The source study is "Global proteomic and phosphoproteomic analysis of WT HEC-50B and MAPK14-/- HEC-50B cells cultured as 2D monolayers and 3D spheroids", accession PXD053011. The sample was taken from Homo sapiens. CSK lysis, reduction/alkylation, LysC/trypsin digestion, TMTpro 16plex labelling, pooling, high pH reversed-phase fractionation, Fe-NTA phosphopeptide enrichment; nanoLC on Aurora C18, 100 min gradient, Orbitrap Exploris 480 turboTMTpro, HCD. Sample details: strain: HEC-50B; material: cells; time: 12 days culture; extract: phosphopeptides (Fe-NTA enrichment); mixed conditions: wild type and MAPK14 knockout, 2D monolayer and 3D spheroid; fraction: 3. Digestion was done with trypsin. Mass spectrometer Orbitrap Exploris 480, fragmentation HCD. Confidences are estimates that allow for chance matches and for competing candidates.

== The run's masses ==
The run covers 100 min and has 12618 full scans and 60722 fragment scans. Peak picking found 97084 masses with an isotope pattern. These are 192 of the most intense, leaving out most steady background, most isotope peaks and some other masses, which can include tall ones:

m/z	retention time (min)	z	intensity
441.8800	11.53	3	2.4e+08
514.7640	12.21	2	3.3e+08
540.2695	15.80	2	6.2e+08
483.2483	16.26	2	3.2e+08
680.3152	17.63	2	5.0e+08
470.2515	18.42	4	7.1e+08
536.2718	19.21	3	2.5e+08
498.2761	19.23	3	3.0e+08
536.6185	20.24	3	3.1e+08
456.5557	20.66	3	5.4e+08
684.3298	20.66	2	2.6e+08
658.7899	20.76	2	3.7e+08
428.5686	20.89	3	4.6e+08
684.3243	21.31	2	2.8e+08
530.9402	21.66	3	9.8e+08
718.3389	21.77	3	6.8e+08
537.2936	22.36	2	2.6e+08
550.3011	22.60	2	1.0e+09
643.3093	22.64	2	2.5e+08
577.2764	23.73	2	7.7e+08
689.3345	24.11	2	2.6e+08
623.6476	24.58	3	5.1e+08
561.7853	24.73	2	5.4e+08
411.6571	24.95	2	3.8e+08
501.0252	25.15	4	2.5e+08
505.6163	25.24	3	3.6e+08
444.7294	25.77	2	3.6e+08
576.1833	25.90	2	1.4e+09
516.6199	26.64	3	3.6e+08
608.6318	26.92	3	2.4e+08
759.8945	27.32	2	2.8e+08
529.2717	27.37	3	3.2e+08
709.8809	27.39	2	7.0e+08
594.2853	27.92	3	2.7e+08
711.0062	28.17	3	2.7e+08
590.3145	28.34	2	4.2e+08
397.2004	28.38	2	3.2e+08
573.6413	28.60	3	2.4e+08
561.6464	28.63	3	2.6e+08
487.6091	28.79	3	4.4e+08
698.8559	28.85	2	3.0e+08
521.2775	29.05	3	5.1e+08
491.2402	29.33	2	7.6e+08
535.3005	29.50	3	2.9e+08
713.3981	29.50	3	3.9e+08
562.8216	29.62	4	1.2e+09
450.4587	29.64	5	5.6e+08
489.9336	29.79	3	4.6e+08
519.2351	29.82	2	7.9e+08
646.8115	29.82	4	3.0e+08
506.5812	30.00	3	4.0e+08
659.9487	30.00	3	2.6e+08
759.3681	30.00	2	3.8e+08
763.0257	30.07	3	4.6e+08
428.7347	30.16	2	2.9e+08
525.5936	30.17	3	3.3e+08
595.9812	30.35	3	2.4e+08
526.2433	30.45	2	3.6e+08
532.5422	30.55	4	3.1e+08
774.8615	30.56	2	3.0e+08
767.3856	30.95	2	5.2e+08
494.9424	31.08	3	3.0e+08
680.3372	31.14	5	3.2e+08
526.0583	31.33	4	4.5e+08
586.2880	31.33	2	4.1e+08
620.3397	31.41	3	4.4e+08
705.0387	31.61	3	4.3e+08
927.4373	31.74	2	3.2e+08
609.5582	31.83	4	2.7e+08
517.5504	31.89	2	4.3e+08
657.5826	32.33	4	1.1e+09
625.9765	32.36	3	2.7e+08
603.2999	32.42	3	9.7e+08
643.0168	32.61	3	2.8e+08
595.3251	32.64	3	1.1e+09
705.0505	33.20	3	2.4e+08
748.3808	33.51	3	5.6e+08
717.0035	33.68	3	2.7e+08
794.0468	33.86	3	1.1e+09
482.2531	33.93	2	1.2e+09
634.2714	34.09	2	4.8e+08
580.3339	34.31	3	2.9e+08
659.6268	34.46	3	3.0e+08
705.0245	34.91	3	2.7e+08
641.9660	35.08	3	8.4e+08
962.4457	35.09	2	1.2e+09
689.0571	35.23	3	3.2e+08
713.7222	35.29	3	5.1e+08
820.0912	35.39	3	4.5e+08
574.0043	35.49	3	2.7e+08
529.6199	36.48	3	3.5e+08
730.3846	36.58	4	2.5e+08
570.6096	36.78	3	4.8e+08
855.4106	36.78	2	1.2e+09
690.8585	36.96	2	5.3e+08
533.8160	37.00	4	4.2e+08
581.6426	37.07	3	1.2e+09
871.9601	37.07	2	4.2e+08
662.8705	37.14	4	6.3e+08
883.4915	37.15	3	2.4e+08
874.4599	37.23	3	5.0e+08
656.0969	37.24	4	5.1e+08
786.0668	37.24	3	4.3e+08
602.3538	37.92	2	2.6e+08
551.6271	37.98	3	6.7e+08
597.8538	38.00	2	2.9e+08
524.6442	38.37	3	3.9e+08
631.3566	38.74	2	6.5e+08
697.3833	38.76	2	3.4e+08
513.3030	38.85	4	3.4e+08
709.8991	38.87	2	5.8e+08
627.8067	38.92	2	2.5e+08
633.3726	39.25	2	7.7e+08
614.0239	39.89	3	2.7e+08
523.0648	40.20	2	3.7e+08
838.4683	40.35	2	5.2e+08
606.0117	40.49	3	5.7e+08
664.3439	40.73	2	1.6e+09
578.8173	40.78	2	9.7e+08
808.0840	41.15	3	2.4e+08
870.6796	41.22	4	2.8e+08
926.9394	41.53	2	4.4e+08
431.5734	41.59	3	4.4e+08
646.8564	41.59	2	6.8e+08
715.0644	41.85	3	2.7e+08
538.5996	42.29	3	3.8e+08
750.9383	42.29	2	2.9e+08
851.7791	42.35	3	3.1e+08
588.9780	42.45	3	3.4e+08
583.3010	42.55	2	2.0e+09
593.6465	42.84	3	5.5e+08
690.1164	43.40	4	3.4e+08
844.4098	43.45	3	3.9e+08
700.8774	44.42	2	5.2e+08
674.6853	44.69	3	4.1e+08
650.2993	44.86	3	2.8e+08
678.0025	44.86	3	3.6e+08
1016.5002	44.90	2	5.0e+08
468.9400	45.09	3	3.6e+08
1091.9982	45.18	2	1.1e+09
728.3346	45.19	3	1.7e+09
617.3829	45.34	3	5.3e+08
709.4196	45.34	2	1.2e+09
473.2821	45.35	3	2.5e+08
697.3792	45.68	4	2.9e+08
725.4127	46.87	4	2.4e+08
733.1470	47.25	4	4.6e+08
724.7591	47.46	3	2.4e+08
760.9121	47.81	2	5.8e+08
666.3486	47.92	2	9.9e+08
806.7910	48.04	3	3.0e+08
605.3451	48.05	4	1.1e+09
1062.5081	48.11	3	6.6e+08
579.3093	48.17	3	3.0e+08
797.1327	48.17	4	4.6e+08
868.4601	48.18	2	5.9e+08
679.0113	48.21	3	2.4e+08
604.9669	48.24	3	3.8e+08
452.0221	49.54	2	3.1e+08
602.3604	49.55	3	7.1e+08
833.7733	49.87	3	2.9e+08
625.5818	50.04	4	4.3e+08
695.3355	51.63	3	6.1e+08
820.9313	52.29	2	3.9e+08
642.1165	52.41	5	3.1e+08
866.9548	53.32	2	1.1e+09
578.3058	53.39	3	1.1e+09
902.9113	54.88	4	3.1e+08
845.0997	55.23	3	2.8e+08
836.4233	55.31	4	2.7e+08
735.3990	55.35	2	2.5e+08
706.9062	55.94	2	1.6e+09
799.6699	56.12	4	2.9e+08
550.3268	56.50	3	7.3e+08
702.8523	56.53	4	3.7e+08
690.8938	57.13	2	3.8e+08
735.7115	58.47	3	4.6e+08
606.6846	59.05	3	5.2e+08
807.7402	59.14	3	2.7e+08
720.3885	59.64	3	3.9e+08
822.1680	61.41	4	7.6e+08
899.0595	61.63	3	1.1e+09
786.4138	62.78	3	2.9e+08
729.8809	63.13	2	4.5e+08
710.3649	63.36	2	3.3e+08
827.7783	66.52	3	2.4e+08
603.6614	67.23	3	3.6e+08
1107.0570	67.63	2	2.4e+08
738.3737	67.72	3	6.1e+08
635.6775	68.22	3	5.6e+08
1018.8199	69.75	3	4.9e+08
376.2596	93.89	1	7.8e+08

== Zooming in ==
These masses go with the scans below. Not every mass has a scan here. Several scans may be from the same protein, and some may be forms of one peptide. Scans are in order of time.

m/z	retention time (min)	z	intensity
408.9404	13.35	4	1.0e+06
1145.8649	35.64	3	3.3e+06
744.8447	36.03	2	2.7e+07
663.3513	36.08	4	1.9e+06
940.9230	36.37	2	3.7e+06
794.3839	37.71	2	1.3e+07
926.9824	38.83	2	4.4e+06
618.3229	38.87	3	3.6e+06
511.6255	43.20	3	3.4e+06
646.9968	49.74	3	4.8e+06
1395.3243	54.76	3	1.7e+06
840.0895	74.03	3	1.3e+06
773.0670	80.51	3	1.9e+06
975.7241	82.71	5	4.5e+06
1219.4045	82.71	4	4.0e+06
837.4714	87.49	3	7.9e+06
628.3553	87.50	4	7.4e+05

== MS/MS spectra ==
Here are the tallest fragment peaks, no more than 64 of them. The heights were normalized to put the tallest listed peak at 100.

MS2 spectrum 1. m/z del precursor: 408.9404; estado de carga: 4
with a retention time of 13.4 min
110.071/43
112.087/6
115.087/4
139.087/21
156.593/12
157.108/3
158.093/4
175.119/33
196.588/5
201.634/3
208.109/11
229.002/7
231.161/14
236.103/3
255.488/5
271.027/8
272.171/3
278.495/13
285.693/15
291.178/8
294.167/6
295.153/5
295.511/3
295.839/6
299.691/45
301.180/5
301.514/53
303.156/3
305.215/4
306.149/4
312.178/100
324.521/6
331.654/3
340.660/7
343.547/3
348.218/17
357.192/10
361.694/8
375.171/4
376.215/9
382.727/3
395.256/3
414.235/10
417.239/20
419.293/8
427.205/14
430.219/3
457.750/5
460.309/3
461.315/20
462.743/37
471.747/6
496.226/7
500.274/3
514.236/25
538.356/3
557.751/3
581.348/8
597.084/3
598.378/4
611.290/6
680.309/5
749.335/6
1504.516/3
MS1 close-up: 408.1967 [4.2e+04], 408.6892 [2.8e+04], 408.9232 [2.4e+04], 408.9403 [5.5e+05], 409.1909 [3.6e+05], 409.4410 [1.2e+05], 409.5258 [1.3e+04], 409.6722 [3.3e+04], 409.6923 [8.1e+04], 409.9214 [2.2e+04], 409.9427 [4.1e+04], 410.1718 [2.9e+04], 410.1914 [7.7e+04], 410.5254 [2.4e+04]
Annotation:
ion	m/z
Imm-H	110.071
Imm-R-NH3	112.087
y2^2	156.593
y1-H2O	157.108
y1-NH3	158.093
y1	175.119
b1^2	231.161
b2-NH3^2	291.178
y2-H2O	294.167
y2-NH3	295.153
b2^2	299.691
intact tag	305.215
y5^2	306.149
y2	312.178
y6-H3PO4^2	340.660
b3^2	348.218
y3	427.205
b1	461.315
b5-H3PO4^2	462.743
y4-H2O	496.226
y4	514.236
b2-NH3	581.348
b2	598.378
y5	611.290
y6-H3PO4	680.309
ID: (+304.21)-RHPC(+57.02)S(+79.97)PSDHR (confidence 0.99)
Protein: Serine/arginine-rich splicing factor 12 (SRSF12, Q8WXF0)

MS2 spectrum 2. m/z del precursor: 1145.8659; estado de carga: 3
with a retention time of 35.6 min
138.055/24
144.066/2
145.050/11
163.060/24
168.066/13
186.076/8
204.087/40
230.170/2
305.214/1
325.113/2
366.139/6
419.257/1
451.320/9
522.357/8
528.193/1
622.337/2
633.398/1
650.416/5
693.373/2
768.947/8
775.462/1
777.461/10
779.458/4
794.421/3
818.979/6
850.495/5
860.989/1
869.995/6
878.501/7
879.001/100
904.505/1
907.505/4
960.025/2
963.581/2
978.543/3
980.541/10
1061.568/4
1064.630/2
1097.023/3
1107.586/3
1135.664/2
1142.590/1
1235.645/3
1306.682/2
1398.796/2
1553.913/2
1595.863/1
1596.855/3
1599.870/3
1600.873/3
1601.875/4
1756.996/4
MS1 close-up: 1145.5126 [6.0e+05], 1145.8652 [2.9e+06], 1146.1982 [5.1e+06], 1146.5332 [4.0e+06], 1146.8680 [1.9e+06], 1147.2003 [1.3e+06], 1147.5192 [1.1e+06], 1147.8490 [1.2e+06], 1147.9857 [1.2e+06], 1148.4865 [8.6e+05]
Annotation:
ion	m/z
HexNAc fragment oxonium	138.055
HexNAc fragment oxonium	144.066
HexNAc-2H2O oxonium	168.066
HexNAc-H2O oxonium	186.076
HexNAc oxonium	204.087
intact tag	305.214
HexHexNAc oxonium	366.139
b1	419.257
y1	451.320
y2	522.357
Hex2HexNAc oxonium	528.193
y3	650.416
b5	775.462
Y0^2	777.461
y4	779.458
y5	850.495
Y1^2	879.001
b6	904.505
y6	963.581
Y2^2	980.541
Y3^2	1061.568
y7	1064.630
y8	1135.664
Y4^2	1142.590
Y0	1553.913
Y1	1756.996
ID: (+304.21)-NATLAEQAK(+304.21) plus an N-glycan near 1882 Da; its composition is open (confidence 0.90)
Protein: Hypoxia up-regulated protein 1 (HYOU1, Q9Y4L1)

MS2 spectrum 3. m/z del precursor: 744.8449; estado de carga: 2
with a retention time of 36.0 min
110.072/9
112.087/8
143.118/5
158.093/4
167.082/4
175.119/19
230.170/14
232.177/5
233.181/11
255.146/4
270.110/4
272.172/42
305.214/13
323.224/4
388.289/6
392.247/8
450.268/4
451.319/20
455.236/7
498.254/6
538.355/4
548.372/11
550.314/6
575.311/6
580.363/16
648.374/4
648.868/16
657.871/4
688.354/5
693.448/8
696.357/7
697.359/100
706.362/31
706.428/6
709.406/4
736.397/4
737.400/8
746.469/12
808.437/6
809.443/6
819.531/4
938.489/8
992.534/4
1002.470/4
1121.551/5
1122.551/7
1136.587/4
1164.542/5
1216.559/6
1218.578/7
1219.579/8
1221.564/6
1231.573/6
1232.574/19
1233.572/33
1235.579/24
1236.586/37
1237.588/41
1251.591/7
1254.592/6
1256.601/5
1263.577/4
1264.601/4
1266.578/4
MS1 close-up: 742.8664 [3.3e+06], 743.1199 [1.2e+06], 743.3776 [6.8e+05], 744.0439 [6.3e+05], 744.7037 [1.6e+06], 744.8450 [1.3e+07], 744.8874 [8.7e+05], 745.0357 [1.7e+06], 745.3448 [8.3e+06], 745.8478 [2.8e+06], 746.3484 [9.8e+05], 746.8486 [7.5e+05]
Annotation:
ion	m/z
Imm-R-NH3	112.087
y1-NH3	158.093
y1	175.119
y2-NH3	255.146
y2	272.172
intact tag	305.214
b1	392.247
y5-H3PO4	455.236
b3	550.314
b4	736.397
ID: (+304.21)-SSAWAEGGS(+79.97)PR (confidence 0.90)
Protein: Junction-mediating and -regulatory protein (JMY, Q8N9B5)

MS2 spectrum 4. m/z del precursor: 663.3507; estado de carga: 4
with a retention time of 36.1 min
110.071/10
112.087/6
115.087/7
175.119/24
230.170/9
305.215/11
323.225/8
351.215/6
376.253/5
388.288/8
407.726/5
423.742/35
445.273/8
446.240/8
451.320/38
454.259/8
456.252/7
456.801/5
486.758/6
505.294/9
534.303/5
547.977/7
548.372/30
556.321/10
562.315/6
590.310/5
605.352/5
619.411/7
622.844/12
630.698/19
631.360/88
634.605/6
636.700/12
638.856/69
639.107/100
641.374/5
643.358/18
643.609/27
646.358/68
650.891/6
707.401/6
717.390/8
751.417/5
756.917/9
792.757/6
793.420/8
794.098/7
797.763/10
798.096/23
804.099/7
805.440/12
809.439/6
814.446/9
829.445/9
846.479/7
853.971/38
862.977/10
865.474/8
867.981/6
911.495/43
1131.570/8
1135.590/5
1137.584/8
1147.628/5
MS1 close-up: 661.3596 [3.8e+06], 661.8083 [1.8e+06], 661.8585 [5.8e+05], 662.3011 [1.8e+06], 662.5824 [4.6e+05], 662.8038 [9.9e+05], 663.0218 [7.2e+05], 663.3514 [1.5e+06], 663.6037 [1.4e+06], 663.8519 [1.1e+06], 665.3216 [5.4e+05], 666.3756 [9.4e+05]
Annotation:
ion	m/z
Imm-R-NH3	112.087
y1	175.119
intact tag	305.215
internal RPP	351.215
b1	376.253
y8^2	407.726
b6^2	423.742
y9^2	456.252
b2	505.294
y10^2	534.303
b3	562.315
y12-NH3^2	622.844
y12^2	631.360
precursor-H3PO4^4	638.856
precursor-H3PO4^4 M+1	639.107
b11-H3PO4^2	646.358
y7	717.390
y15-H3PO4^2	756.917
y16-H3PO4^2	805.440
y8	814.446
b6-NH3	829.445
b6	846.479
y17-H3PO4^2	853.971
y9	911.495
y11-NH3	1147.628
ID: (+304.21)-AEGAGRPPPAT(+79.97)PPRPPPSTSAVR (confidence 0.99)
Protein: Protein FAM110A (FAM110A, Q9BQ89)

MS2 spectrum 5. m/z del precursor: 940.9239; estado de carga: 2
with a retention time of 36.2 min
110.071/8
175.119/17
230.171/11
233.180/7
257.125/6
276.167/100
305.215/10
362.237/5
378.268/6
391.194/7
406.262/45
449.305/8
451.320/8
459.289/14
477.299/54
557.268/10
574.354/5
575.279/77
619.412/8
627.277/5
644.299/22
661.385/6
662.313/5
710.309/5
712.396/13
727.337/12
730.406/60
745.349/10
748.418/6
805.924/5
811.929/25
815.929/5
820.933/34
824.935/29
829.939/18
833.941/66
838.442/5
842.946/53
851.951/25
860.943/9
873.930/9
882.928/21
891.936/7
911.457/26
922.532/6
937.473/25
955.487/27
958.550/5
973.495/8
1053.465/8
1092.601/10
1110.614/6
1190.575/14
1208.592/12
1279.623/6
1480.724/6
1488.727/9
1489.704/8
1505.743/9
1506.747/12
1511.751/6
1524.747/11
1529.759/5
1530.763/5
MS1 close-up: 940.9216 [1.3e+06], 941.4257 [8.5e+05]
Annotation:
ion	m/z
y1	175.119
y2	276.167
intact tag	305.215
a1	378.268
y3	391.194
b1	406.262
a2	449.305
b2-H2O	459.289
b2	477.299
y5-H2O	557.268
b3	574.354
y5	575.279
y6-H3PO4	644.299
b4	661.385
b5-H3PO4	730.406
y7-H3PO4	745.349
precursor-H3PO4^2	891.936
y9-H3PO4	955.487
y9	1053.465
b9-H3PO4	1208.592
ID: (+304.21)-TAPSS(+79.97)PLTS(+79.97)PSDTR (confidence 0.90); else (+304.21)-TAPSS(+79.97)PLT(+79.97)SPSDTR (confidence 0.05)
Protein: Testis-expressed protein 2 (TEX2, Q8IWB9)

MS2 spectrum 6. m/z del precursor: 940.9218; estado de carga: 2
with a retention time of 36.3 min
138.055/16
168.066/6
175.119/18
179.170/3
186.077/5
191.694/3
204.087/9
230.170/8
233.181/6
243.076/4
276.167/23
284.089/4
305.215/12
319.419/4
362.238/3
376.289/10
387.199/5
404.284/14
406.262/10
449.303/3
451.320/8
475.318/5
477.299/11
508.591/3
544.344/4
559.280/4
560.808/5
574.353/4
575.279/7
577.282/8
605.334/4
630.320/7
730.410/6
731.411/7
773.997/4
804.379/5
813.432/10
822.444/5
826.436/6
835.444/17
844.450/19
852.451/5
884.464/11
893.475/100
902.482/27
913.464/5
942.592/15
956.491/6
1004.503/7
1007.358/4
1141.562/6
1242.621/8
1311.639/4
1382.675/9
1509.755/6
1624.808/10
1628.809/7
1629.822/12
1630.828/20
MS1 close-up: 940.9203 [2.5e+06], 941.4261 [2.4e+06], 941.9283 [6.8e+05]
Same precursor as scan 5 and at about the same time. Shared peaks include scan 5's b1, b2, b3, y1, y2 and y5.
Annotation:
ion	m/z
y1	175.119
y2	276.167
intact tag	305.215
b1	406.262
a2	449.303
b2	477.299
b3	574.353
y5	575.279
b5-H3PO4	730.410
ID: (+304.21)-TAPSS(+79.97)PLTS(+79.97)PSDTR (confidence 0.50); else (+304.21)-TAPS(+79.97)SPLTS(+79.97)PSDTR (confidence 0.20); else (+304.21)-TAPSS(+79.97)PLT(+79.97)SPSDTR (confidence 0.05)
Protein: Testis-expressed protein 2 (TEX2, Q8IWB9), if the peptide is right

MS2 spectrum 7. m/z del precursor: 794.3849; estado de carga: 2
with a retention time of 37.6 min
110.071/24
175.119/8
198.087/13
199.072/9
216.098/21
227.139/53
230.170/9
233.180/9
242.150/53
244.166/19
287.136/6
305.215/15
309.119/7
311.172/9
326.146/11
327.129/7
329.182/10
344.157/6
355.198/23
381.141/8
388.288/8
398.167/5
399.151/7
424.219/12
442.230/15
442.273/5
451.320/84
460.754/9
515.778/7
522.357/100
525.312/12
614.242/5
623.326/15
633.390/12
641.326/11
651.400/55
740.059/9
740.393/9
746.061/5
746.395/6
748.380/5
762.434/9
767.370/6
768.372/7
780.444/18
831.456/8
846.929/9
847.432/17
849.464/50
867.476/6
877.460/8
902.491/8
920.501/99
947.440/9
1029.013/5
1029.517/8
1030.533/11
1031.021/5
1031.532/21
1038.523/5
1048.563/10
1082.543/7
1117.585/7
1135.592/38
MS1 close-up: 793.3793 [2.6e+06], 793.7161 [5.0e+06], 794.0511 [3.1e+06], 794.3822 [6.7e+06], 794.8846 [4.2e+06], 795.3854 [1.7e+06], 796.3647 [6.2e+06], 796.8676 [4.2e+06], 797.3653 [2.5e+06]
Annotation:
ion	m/z
internal QS-H2O	198.087
internal QS	216.098
b2	227.139
internal LQ	242.150
internal SQA	287.136
intact tag	305.215
internal LQS-H2O	311.172
internal QSQ-H2O	326.146
internal LQS	329.182
internal QSQ	344.157
b3	355.198
b4-H2O	424.219
b4	442.230
y1	451.320
y6-H3PO4^2	460.754
y2	522.357
y3-H2O	633.390
b6	641.326
y3	651.400
y4-H2O	762.434
y4	780.444
y5-H3PO4	849.464
y6-H3PO4	920.501
y5	947.440
y7-H3PO4	1048.563
y8-H3PO4	1135.592
ID: (+42.01)-ALQSQAS(+79.97)EEAK(+304.21) (confidence 0.99)
Protein: Monocarboxylate transporter 8 (SLC16A2, P36021)

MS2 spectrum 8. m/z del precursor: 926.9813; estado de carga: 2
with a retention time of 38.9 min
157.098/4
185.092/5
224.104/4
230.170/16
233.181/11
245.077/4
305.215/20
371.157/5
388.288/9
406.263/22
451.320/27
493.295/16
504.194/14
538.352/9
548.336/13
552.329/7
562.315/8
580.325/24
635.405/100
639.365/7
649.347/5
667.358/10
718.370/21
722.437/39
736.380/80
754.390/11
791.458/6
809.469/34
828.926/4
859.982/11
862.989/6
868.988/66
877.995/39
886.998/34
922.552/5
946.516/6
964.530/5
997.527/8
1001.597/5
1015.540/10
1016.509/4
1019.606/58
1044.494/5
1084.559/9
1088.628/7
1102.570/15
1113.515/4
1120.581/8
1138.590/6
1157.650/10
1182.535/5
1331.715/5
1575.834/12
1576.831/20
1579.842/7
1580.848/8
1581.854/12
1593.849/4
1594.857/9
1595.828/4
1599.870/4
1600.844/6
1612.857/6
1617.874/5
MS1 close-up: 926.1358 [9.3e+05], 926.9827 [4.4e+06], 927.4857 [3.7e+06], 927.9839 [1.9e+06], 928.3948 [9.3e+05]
Annotation:
ion	m/z
internal SP-CO	157.098
internal SP	185.092
intact tag	305.215
b1	406.263
y1	451.320
b2	493.295
y2	538.352
a3	552.329
b3-H2O	562.315
b3	580.325
y3	635.405
a4	639.365
b4-H2O	649.347
b4	667.358
y4	722.437
b5-H3PO4	736.380
y5-H2O	791.458
y5	809.469
precursor-H3PO4^2	877.995
y6	922.552
b7-H3PO4	946.516
y7-H2O	1001.597
y7	1019.606
b7	1044.494
y8-H3PO4	1088.628
b8-H2O	1113.515
b9-H3PO4	1120.581
ID: (+304.21)-TSSSS(+79.97)PLSSPSK(+304.21) (confidence 0.99)
Protein: Testis-expressed protein 2 (TEX2, Q8IWB9)

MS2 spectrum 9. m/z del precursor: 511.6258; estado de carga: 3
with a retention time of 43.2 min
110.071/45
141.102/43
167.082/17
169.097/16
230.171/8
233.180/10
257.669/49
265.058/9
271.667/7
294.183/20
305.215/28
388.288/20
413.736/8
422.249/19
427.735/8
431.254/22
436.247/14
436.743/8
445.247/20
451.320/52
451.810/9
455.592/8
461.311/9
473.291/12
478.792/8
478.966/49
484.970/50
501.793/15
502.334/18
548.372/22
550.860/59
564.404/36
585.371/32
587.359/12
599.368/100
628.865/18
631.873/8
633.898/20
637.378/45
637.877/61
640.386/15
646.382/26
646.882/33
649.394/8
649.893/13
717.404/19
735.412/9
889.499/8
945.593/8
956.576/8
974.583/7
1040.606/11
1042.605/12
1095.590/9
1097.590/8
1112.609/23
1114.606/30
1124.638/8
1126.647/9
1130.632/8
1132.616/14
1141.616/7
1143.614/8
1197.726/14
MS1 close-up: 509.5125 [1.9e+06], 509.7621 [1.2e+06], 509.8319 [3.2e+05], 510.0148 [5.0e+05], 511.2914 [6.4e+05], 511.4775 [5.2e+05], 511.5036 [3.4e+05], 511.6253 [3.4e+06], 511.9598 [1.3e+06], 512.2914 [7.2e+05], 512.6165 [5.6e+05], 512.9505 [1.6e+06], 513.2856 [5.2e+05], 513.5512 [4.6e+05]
Annotation:
ion	m/z
Imm-H	110.071
b3-H3PO4^2	294.183
intact tag	305.215
b5-H3PO4^2	436.247
y1	451.320
b1	461.311
precursor-H3PO4^3	478.966
y2	564.404
b3-H3PO4	587.359
y6-H3PO4	974.583
ID: (+304.21)-RGS(+79.97)FHLK(+304.21) (confidence 0.75)
Protein: Junction-mediating and -regulatory protein (JMY, Q8N9B5), if the peptide is right

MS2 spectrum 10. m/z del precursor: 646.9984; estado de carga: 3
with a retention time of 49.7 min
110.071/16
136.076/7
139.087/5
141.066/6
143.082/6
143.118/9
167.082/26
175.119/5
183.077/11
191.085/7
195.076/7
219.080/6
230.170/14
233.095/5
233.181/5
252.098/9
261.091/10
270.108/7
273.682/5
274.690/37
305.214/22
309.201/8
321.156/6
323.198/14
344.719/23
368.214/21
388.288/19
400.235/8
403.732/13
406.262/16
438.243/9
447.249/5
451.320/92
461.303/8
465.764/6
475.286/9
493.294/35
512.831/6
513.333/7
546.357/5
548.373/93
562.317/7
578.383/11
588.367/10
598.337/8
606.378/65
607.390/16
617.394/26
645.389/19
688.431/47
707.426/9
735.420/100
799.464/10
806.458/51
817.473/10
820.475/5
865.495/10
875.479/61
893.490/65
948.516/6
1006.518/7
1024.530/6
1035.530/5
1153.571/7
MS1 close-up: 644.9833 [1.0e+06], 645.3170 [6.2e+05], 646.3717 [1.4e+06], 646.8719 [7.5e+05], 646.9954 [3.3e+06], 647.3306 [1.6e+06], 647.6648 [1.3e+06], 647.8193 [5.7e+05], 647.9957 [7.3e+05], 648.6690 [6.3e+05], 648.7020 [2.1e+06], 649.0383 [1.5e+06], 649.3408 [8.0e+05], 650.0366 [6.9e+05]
Annotation:
ion	m/z
internal SM-CO	191.085
internal SM	219.080
internal ME-CO	233.095
internal ME	261.091
y2^2	274.690
intact tag	305.214
y3-H3PO4^2	309.201
y4-H3PO4^2	344.719
b1	406.262
y1	451.320
b2-H2O	475.286
b2	493.294
y2	548.373
a3	578.383
b3-H2O	588.367
b3	606.378
y3-H3PO4	617.394
y4-H3PO4	688.431
a4	707.426
b4	735.420
b5	806.458
y5-H3PO4	817.473
a6	865.495
b6-H2O	875.479
b6	893.490
y6-H3PO4	948.516
b7-H2O	1006.518
b7	1024.530
b8	1153.571
ID: (+304.21)-TSLEASMEAS(+79.97)PK(+304.21) (confidence 0.99)
Protein: MAP7 domain-containing protein 3 (MAP7D3, Q8IWC1)

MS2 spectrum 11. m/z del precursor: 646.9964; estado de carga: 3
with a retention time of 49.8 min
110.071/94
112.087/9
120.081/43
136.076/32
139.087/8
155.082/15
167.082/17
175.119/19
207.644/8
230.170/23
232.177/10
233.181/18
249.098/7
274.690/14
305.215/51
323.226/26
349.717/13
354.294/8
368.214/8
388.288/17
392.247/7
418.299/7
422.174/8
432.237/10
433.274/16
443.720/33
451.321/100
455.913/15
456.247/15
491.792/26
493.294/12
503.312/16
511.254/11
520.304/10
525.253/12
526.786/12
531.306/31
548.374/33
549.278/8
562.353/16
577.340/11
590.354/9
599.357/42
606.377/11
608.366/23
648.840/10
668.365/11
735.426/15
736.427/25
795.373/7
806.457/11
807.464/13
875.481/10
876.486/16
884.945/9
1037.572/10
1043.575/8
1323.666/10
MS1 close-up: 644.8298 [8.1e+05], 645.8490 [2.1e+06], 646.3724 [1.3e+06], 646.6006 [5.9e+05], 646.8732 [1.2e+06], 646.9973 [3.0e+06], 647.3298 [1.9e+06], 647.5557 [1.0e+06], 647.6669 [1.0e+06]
The same precursor as scan 10 and at about the same time. Shared peaks include that scan's b2, b3, b4, b5, y1, y2 and y2^2.
Annotation:
ion	m/z
y2^2	274.690
intact tag	305.215
y1	451.321
b2	493.294
y2	548.374
b3	606.377
b4	735.426
b5	806.457
b6-H2O	875.481
ID: (+304.21)-TSLEASMEAS(+79.97)PK(+304.21) (confidence 0.65); else (+304.21)-TSLEAS(+79.97)MEASPK(+304.21) (confidence 0.30)
Protein: MAP7 domain-containing protein 3 (MAP7D3, Q8IWC1)

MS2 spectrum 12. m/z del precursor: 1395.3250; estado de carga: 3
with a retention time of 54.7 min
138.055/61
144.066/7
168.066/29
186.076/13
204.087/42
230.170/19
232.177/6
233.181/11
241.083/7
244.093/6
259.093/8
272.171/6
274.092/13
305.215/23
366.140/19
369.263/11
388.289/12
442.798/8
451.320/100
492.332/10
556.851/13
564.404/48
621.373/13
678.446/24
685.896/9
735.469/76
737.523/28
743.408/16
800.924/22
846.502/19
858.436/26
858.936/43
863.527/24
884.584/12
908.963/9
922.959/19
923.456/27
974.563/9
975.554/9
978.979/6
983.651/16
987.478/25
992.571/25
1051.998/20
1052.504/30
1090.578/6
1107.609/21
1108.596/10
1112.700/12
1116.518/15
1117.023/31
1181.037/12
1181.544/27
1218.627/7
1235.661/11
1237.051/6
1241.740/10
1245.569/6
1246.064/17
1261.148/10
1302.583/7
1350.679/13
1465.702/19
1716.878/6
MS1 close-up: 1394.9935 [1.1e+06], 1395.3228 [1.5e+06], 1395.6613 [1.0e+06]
Annotation:
ion	m/z
internal EE-H2O	241.083
internal EN	244.093
internal EE	259.093
intact tag	305.215
b1^2	369.263
b2^2	442.798
y1	451.320
b3^2	492.332
b4^2	556.851
y2	564.404
b5^2	621.373
y3	678.446
b6^2	685.896
y4	735.469
b1	737.523
b7^2	743.408
b8^2	800.924
y5-NH3	846.502
b9^2	858.436
b9^2 M+1	858.936
y5	863.527
b2	884.584
b10^2	922.959
b10^2 M+1	923.456
y6-H2O	974.563
y6-NH3	975.554
b3	983.651
b11^2	987.478
y6	992.571
b12^2	1051.998
b12^2 M+1	1052.504
y7-NH3	1090.578
y7	1107.609
b4	1112.700
b13^2	1116.518
b13^2 M+1	1117.023
b14^2	1181.037
b14^2 M+1	1181.544
y8-NH3	1218.627
y8	1235.661
b15-NH3^2	1237.051
b5	1241.740
b15^2	1245.569
b15^2 M+1	1246.064
b16^2	1302.583
y9	1350.679
y10	1465.702
ID: (+304.21)-K(+304.21)FVEEEDDDEEEEEENLDDQDEQGNLK(+304.21) via the M+2 peak (confidence 0.99)
Protein: Transcription elongation factor SPT6 (SUPT6H, Q7KZ85)

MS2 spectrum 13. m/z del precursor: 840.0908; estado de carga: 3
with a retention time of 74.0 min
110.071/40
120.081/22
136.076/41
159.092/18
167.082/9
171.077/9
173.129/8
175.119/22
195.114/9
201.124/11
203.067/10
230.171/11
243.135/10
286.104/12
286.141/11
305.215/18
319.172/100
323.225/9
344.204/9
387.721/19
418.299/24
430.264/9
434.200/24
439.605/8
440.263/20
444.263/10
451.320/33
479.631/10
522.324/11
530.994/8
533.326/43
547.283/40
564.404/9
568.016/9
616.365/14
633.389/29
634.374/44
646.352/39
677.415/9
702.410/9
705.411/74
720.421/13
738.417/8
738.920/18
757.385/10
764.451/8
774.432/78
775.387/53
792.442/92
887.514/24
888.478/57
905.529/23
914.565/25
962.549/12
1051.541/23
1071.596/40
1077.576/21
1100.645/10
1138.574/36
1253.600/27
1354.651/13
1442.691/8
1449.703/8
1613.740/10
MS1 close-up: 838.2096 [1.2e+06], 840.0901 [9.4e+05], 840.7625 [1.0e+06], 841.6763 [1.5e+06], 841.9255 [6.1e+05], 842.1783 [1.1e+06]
Annotation:
ion	m/z
Imm-Y	136.076
internal SL-CO	173.129
y1	175.119
internal SL	201.124
internal DS	203.067
internal IE	243.135
internal LGD	286.141
intact tag	305.215
y3	319.172
b1	418.299
y4	434.200
b2	533.326
y5	547.283
b3-H2O	616.365
b3	634.374
y6	646.352
a4	677.415
b4	705.411
y7-H2O	757.385
a5	764.451
b5-H2O	774.432
b5	792.442
b6-H2O	887.514
y8	888.478
b6	905.529
b7	962.549
y9	1051.541
b8	1077.576
y10	1138.574
y11	1253.600
y12	1354.651
b12-H2O	1449.703
y15	1613.740
ID: (+304.21)-IDTASLGDSTDSYIEVLDGSR (confidence 0.99)
Protein: Transcription elongation factor SPT6 (SUPT6H, Q7KZ85)

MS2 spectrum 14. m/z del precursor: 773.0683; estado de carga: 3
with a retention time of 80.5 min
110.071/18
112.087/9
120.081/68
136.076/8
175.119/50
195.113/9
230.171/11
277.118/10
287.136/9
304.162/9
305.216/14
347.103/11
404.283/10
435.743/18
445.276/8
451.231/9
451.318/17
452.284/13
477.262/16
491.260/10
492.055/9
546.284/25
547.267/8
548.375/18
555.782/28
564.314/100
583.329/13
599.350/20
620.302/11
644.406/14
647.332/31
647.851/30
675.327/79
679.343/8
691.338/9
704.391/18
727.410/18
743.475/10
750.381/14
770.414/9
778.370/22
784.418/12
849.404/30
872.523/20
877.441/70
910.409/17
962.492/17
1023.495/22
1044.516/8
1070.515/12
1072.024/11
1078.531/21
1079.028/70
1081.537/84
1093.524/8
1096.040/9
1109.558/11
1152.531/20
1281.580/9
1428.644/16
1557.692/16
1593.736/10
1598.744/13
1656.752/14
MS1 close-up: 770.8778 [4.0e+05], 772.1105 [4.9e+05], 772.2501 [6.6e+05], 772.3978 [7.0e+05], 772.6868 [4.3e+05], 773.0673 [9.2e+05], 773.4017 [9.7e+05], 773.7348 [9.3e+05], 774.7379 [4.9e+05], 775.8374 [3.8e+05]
Annotation:
ion	m/z
Imm-R-NH3	112.087
Imm-F	120.081
y1	175.119
internal EF	277.118
y2-NH3	287.136
y2	304.162
intact tag	305.216
internal C(+57.02)AD	347.103
b1	404.283
b5^2	445.276
y3	451.231
y4	564.314
b7^2	583.329
b3-NH3	644.406
b8^2	647.851
y5	679.343
b9^2	704.391
b4-NH3	743.475
y6	750.381
b10^2	784.418
b5-NH3	872.523
b12^2	877.441
y7	910.409
y8	1023.495
y9	1152.531
y10	1281.580
y11	1428.644
y12	1557.692
y13	1656.752
ID: (+304.21)-VTRVEFEELC(+57.02)ADLFER (confidence 0.99)
Protein: Hypoxia up-regulated protein 1 (HYOU1, Q9Y4L1)

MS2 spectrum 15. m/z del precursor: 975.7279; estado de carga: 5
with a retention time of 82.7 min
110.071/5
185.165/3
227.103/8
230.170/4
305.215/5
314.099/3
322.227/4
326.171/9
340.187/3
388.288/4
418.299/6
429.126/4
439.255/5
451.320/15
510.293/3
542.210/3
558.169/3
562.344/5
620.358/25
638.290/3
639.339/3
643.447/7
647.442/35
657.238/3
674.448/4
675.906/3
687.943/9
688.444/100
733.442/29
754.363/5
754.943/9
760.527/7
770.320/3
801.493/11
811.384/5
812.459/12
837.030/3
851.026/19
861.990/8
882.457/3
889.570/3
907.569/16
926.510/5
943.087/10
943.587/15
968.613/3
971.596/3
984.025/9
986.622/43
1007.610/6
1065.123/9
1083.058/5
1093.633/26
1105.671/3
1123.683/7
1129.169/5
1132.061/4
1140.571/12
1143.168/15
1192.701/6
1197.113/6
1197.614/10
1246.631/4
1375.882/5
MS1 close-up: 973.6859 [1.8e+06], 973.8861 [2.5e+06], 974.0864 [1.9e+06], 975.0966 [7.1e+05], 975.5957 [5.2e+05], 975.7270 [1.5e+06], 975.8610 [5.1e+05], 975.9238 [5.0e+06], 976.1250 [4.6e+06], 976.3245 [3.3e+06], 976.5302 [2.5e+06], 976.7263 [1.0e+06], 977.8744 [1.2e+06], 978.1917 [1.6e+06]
Annotation:
ion	m/z
Imm-H	110.071
internal PE	227.103
intact tag	305.215
internal DIP	326.171
internal PEL	340.187
b1	418.299
internal DIPL	439.255
y1	451.320
internal PEVLA	510.293
y7^2	562.344
b3	620.358
internal PEVLAE	639.339
internal PLK(+304.21)	643.447
y3	647.442
y9^2	675.906
b7^2	688.444
b4	733.442
y11^2	754.943
y4	760.527
b9^2	801.493
y12^2	812.459
b10^2	851.026
y13^2	861.990
y5	889.570
b11^2	907.569
y14^2	926.510
b12^2	943.087
b6	943.587
y6-H2O	968.613
y15^2	984.025
y6	986.622
b13^2	1007.610
b14^2	1065.123
y17-H3PO4^2	1083.058
b15^2	1093.633
y7-H2O	1105.671
y7	1123.683
y18-H3PO4^2	1140.571
b16^2	1143.168
b17^2	1192.701
y19-H3PO4^2	1197.113
y19-H3PO4^2 M+1	1197.614
b7	1375.882
ID: (+304.21)-LSDIPLK(+304.21)PEVLAEDGVVLDS(+79.97)EDEVDSAVQHPELPVK(+304.21) (confidence 0.90)
Protein: Testis-expressed protein 2 (TEX2, Q8IWB9)

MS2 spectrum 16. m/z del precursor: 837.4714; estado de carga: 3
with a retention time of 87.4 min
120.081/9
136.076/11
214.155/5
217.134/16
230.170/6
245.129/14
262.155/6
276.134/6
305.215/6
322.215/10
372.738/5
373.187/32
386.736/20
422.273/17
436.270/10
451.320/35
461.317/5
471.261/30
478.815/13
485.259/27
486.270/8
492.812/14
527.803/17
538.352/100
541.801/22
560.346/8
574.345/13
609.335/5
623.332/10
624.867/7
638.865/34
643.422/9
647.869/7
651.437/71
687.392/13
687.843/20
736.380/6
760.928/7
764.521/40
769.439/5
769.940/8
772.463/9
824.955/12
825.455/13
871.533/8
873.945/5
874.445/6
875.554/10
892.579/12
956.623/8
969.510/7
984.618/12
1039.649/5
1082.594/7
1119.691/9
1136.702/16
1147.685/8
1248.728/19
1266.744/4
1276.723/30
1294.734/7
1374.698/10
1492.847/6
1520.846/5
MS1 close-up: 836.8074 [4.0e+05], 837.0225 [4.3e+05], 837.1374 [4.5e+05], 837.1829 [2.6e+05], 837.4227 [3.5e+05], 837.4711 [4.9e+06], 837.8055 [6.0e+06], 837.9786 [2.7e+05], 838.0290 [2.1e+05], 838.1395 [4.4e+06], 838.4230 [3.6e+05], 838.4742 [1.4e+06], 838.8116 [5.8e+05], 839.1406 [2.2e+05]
Annotation:
ion	m/z
Imm-F	120.081
Imm-Y	136.076
internal PF-CO	217.134
internal PF	245.129
internal FQ	276.134
intact tag	305.215
b3-H3PO4^2	322.215
internal PFQ	373.187
b4-H3PO4^2	386.736
b5-H3PO4^2	436.270
y1	451.320
b1	461.317
b5^2	485.259
internal PFQL	486.270
b6-H3PO4^2	492.812
y2	538.352
b6^2	541.801
y7-NH3^2	560.346
b7-H3PO4^2	574.345
b7^2	623.332
y8-NH3^2	624.867
b8-H3PO4^2	638.865
b3-H3PO4	643.422
y3	651.437
b9-H3PO4^2	687.392
b9^2	736.380
b10-H3PO4^2	760.928
y4	764.521
b4-H3PO4	772.463
b11-H3PO4^2	824.955
b11-H3PO4^2 M+1	825.455
b5-H3PO4	871.533
b11^2	873.945
b11^2 M+1	874.445
y5-NH3	875.554
y5	892.579
b5	969.510
b6-H3PO4	984.618
y6	1039.649
b6	1082.594
y7	1136.702
b7-H3PO4	1147.685
y8-NH3	1248.728
b8-H3PO4	1276.723
b8	1374.698
b10-H3PO4	1520.846
ID: (+304.21)-RLS(+79.97)EVIYEPFQLLSK(+304.21) (confidence 0.99)
Protein: Testis-expressed protein 2 (TEX2, Q8IWB9)

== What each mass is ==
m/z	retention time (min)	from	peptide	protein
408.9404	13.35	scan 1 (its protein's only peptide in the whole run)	(+304.21)-RHPC(+57.02)S(+79.97)PSDHR	SRSF12 (rests on one peptide)
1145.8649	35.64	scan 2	(+304.21)-NATLAEQAK(+304.21), glycosylated (about 1882 Da of glycan, composition uncertain)	HYOU1
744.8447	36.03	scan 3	(+304.21)-SSAWAEGGS(+79.97)PR	JMY
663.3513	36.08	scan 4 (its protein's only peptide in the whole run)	(+304.21)-AEGAGRPPPAT(+79.97)PPRPPPSTSAVR	FAM110A (rests on one peptide)
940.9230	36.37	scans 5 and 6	(+304.21)-TAPSS(+79.97)PLTS(+79.97)PSDTR (site uncertain)	TEX2
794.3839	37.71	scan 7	(+42.01)-ALQSQAS(+79.97)EEAK(+304.21)	SLC16A2
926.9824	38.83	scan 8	(+304.21)-TSSSS(+79.97)PLSSPSK(+304.21)	TEX2
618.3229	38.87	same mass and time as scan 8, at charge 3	(+304.21)-TSSSS(+79.97)PLSSPSK(+304.21)	TEX2
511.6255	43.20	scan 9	(+304.21)-RGS(+79.97)FHLK(+304.21) (uncertain)	JMY, if the peptide is right
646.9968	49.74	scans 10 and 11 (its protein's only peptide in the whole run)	(+304.21)-TSLEASMEAS(+79.97)PK(+304.21)	MAP7D3 (rests on one peptide)
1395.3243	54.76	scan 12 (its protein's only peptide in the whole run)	(+304.21)-K(+304.21)FVEEEDDDEEEEEENLDDQDEQGNLK(+304.21) via the M+2 peak	SUPT6H (rests on one peptide)
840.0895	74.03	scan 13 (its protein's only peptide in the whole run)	(+304.21)-IDTASLGDSTDSYIEVLDGSR	SUPT6H (rests on one peptide)
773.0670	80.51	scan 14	(+304.21)-VTRVEFEELC(+57.02)ADLFER	HYOU1
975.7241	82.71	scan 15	(+304.21)-LSDIPLK(+304.21)PEVLAEDGVVLDS(+79.97)EDEVDSAVQHPELPVK(+304.21)	TEX2
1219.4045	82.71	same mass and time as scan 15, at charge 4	(+304.21)-LSDIPLK(+304.21)PEVLAEDGVVLDS(+79.97)EDEVDSAVQHPELPVK(+304.21)	TEX2
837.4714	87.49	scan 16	(+304.21)-RLS(+79.97)EVIYEPFQLLSK(+304.21)	TEX2
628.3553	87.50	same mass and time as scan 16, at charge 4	(+304.21)-RLS(+79.97)EVIYEPFQLLSK(+304.21)	TEX2

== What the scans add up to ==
- Scans 2 and 14: 2 peptides of Hypoxia up-regulated protein 1 (HYOU1, Q9Y4L1). These scans cover residues 343-358 and 869-877 of its 999 residues.
- Scans 5, 8, 15 and 16: 4 peptides of Testis-expressed protein 2 (TEX2, Q8IWB9). These scans cover residues 158-169, 262-275, 293-307 and 439-474 of its 1127 residues. Scan 6 may belong here too.
- Scans 12 and 13: 2 peptides of Transcription elongation factor SPT6 (SUPT6H, Q7KZ85). These scans cover residues 29-55 and 1037-1057 of its 1726 residues.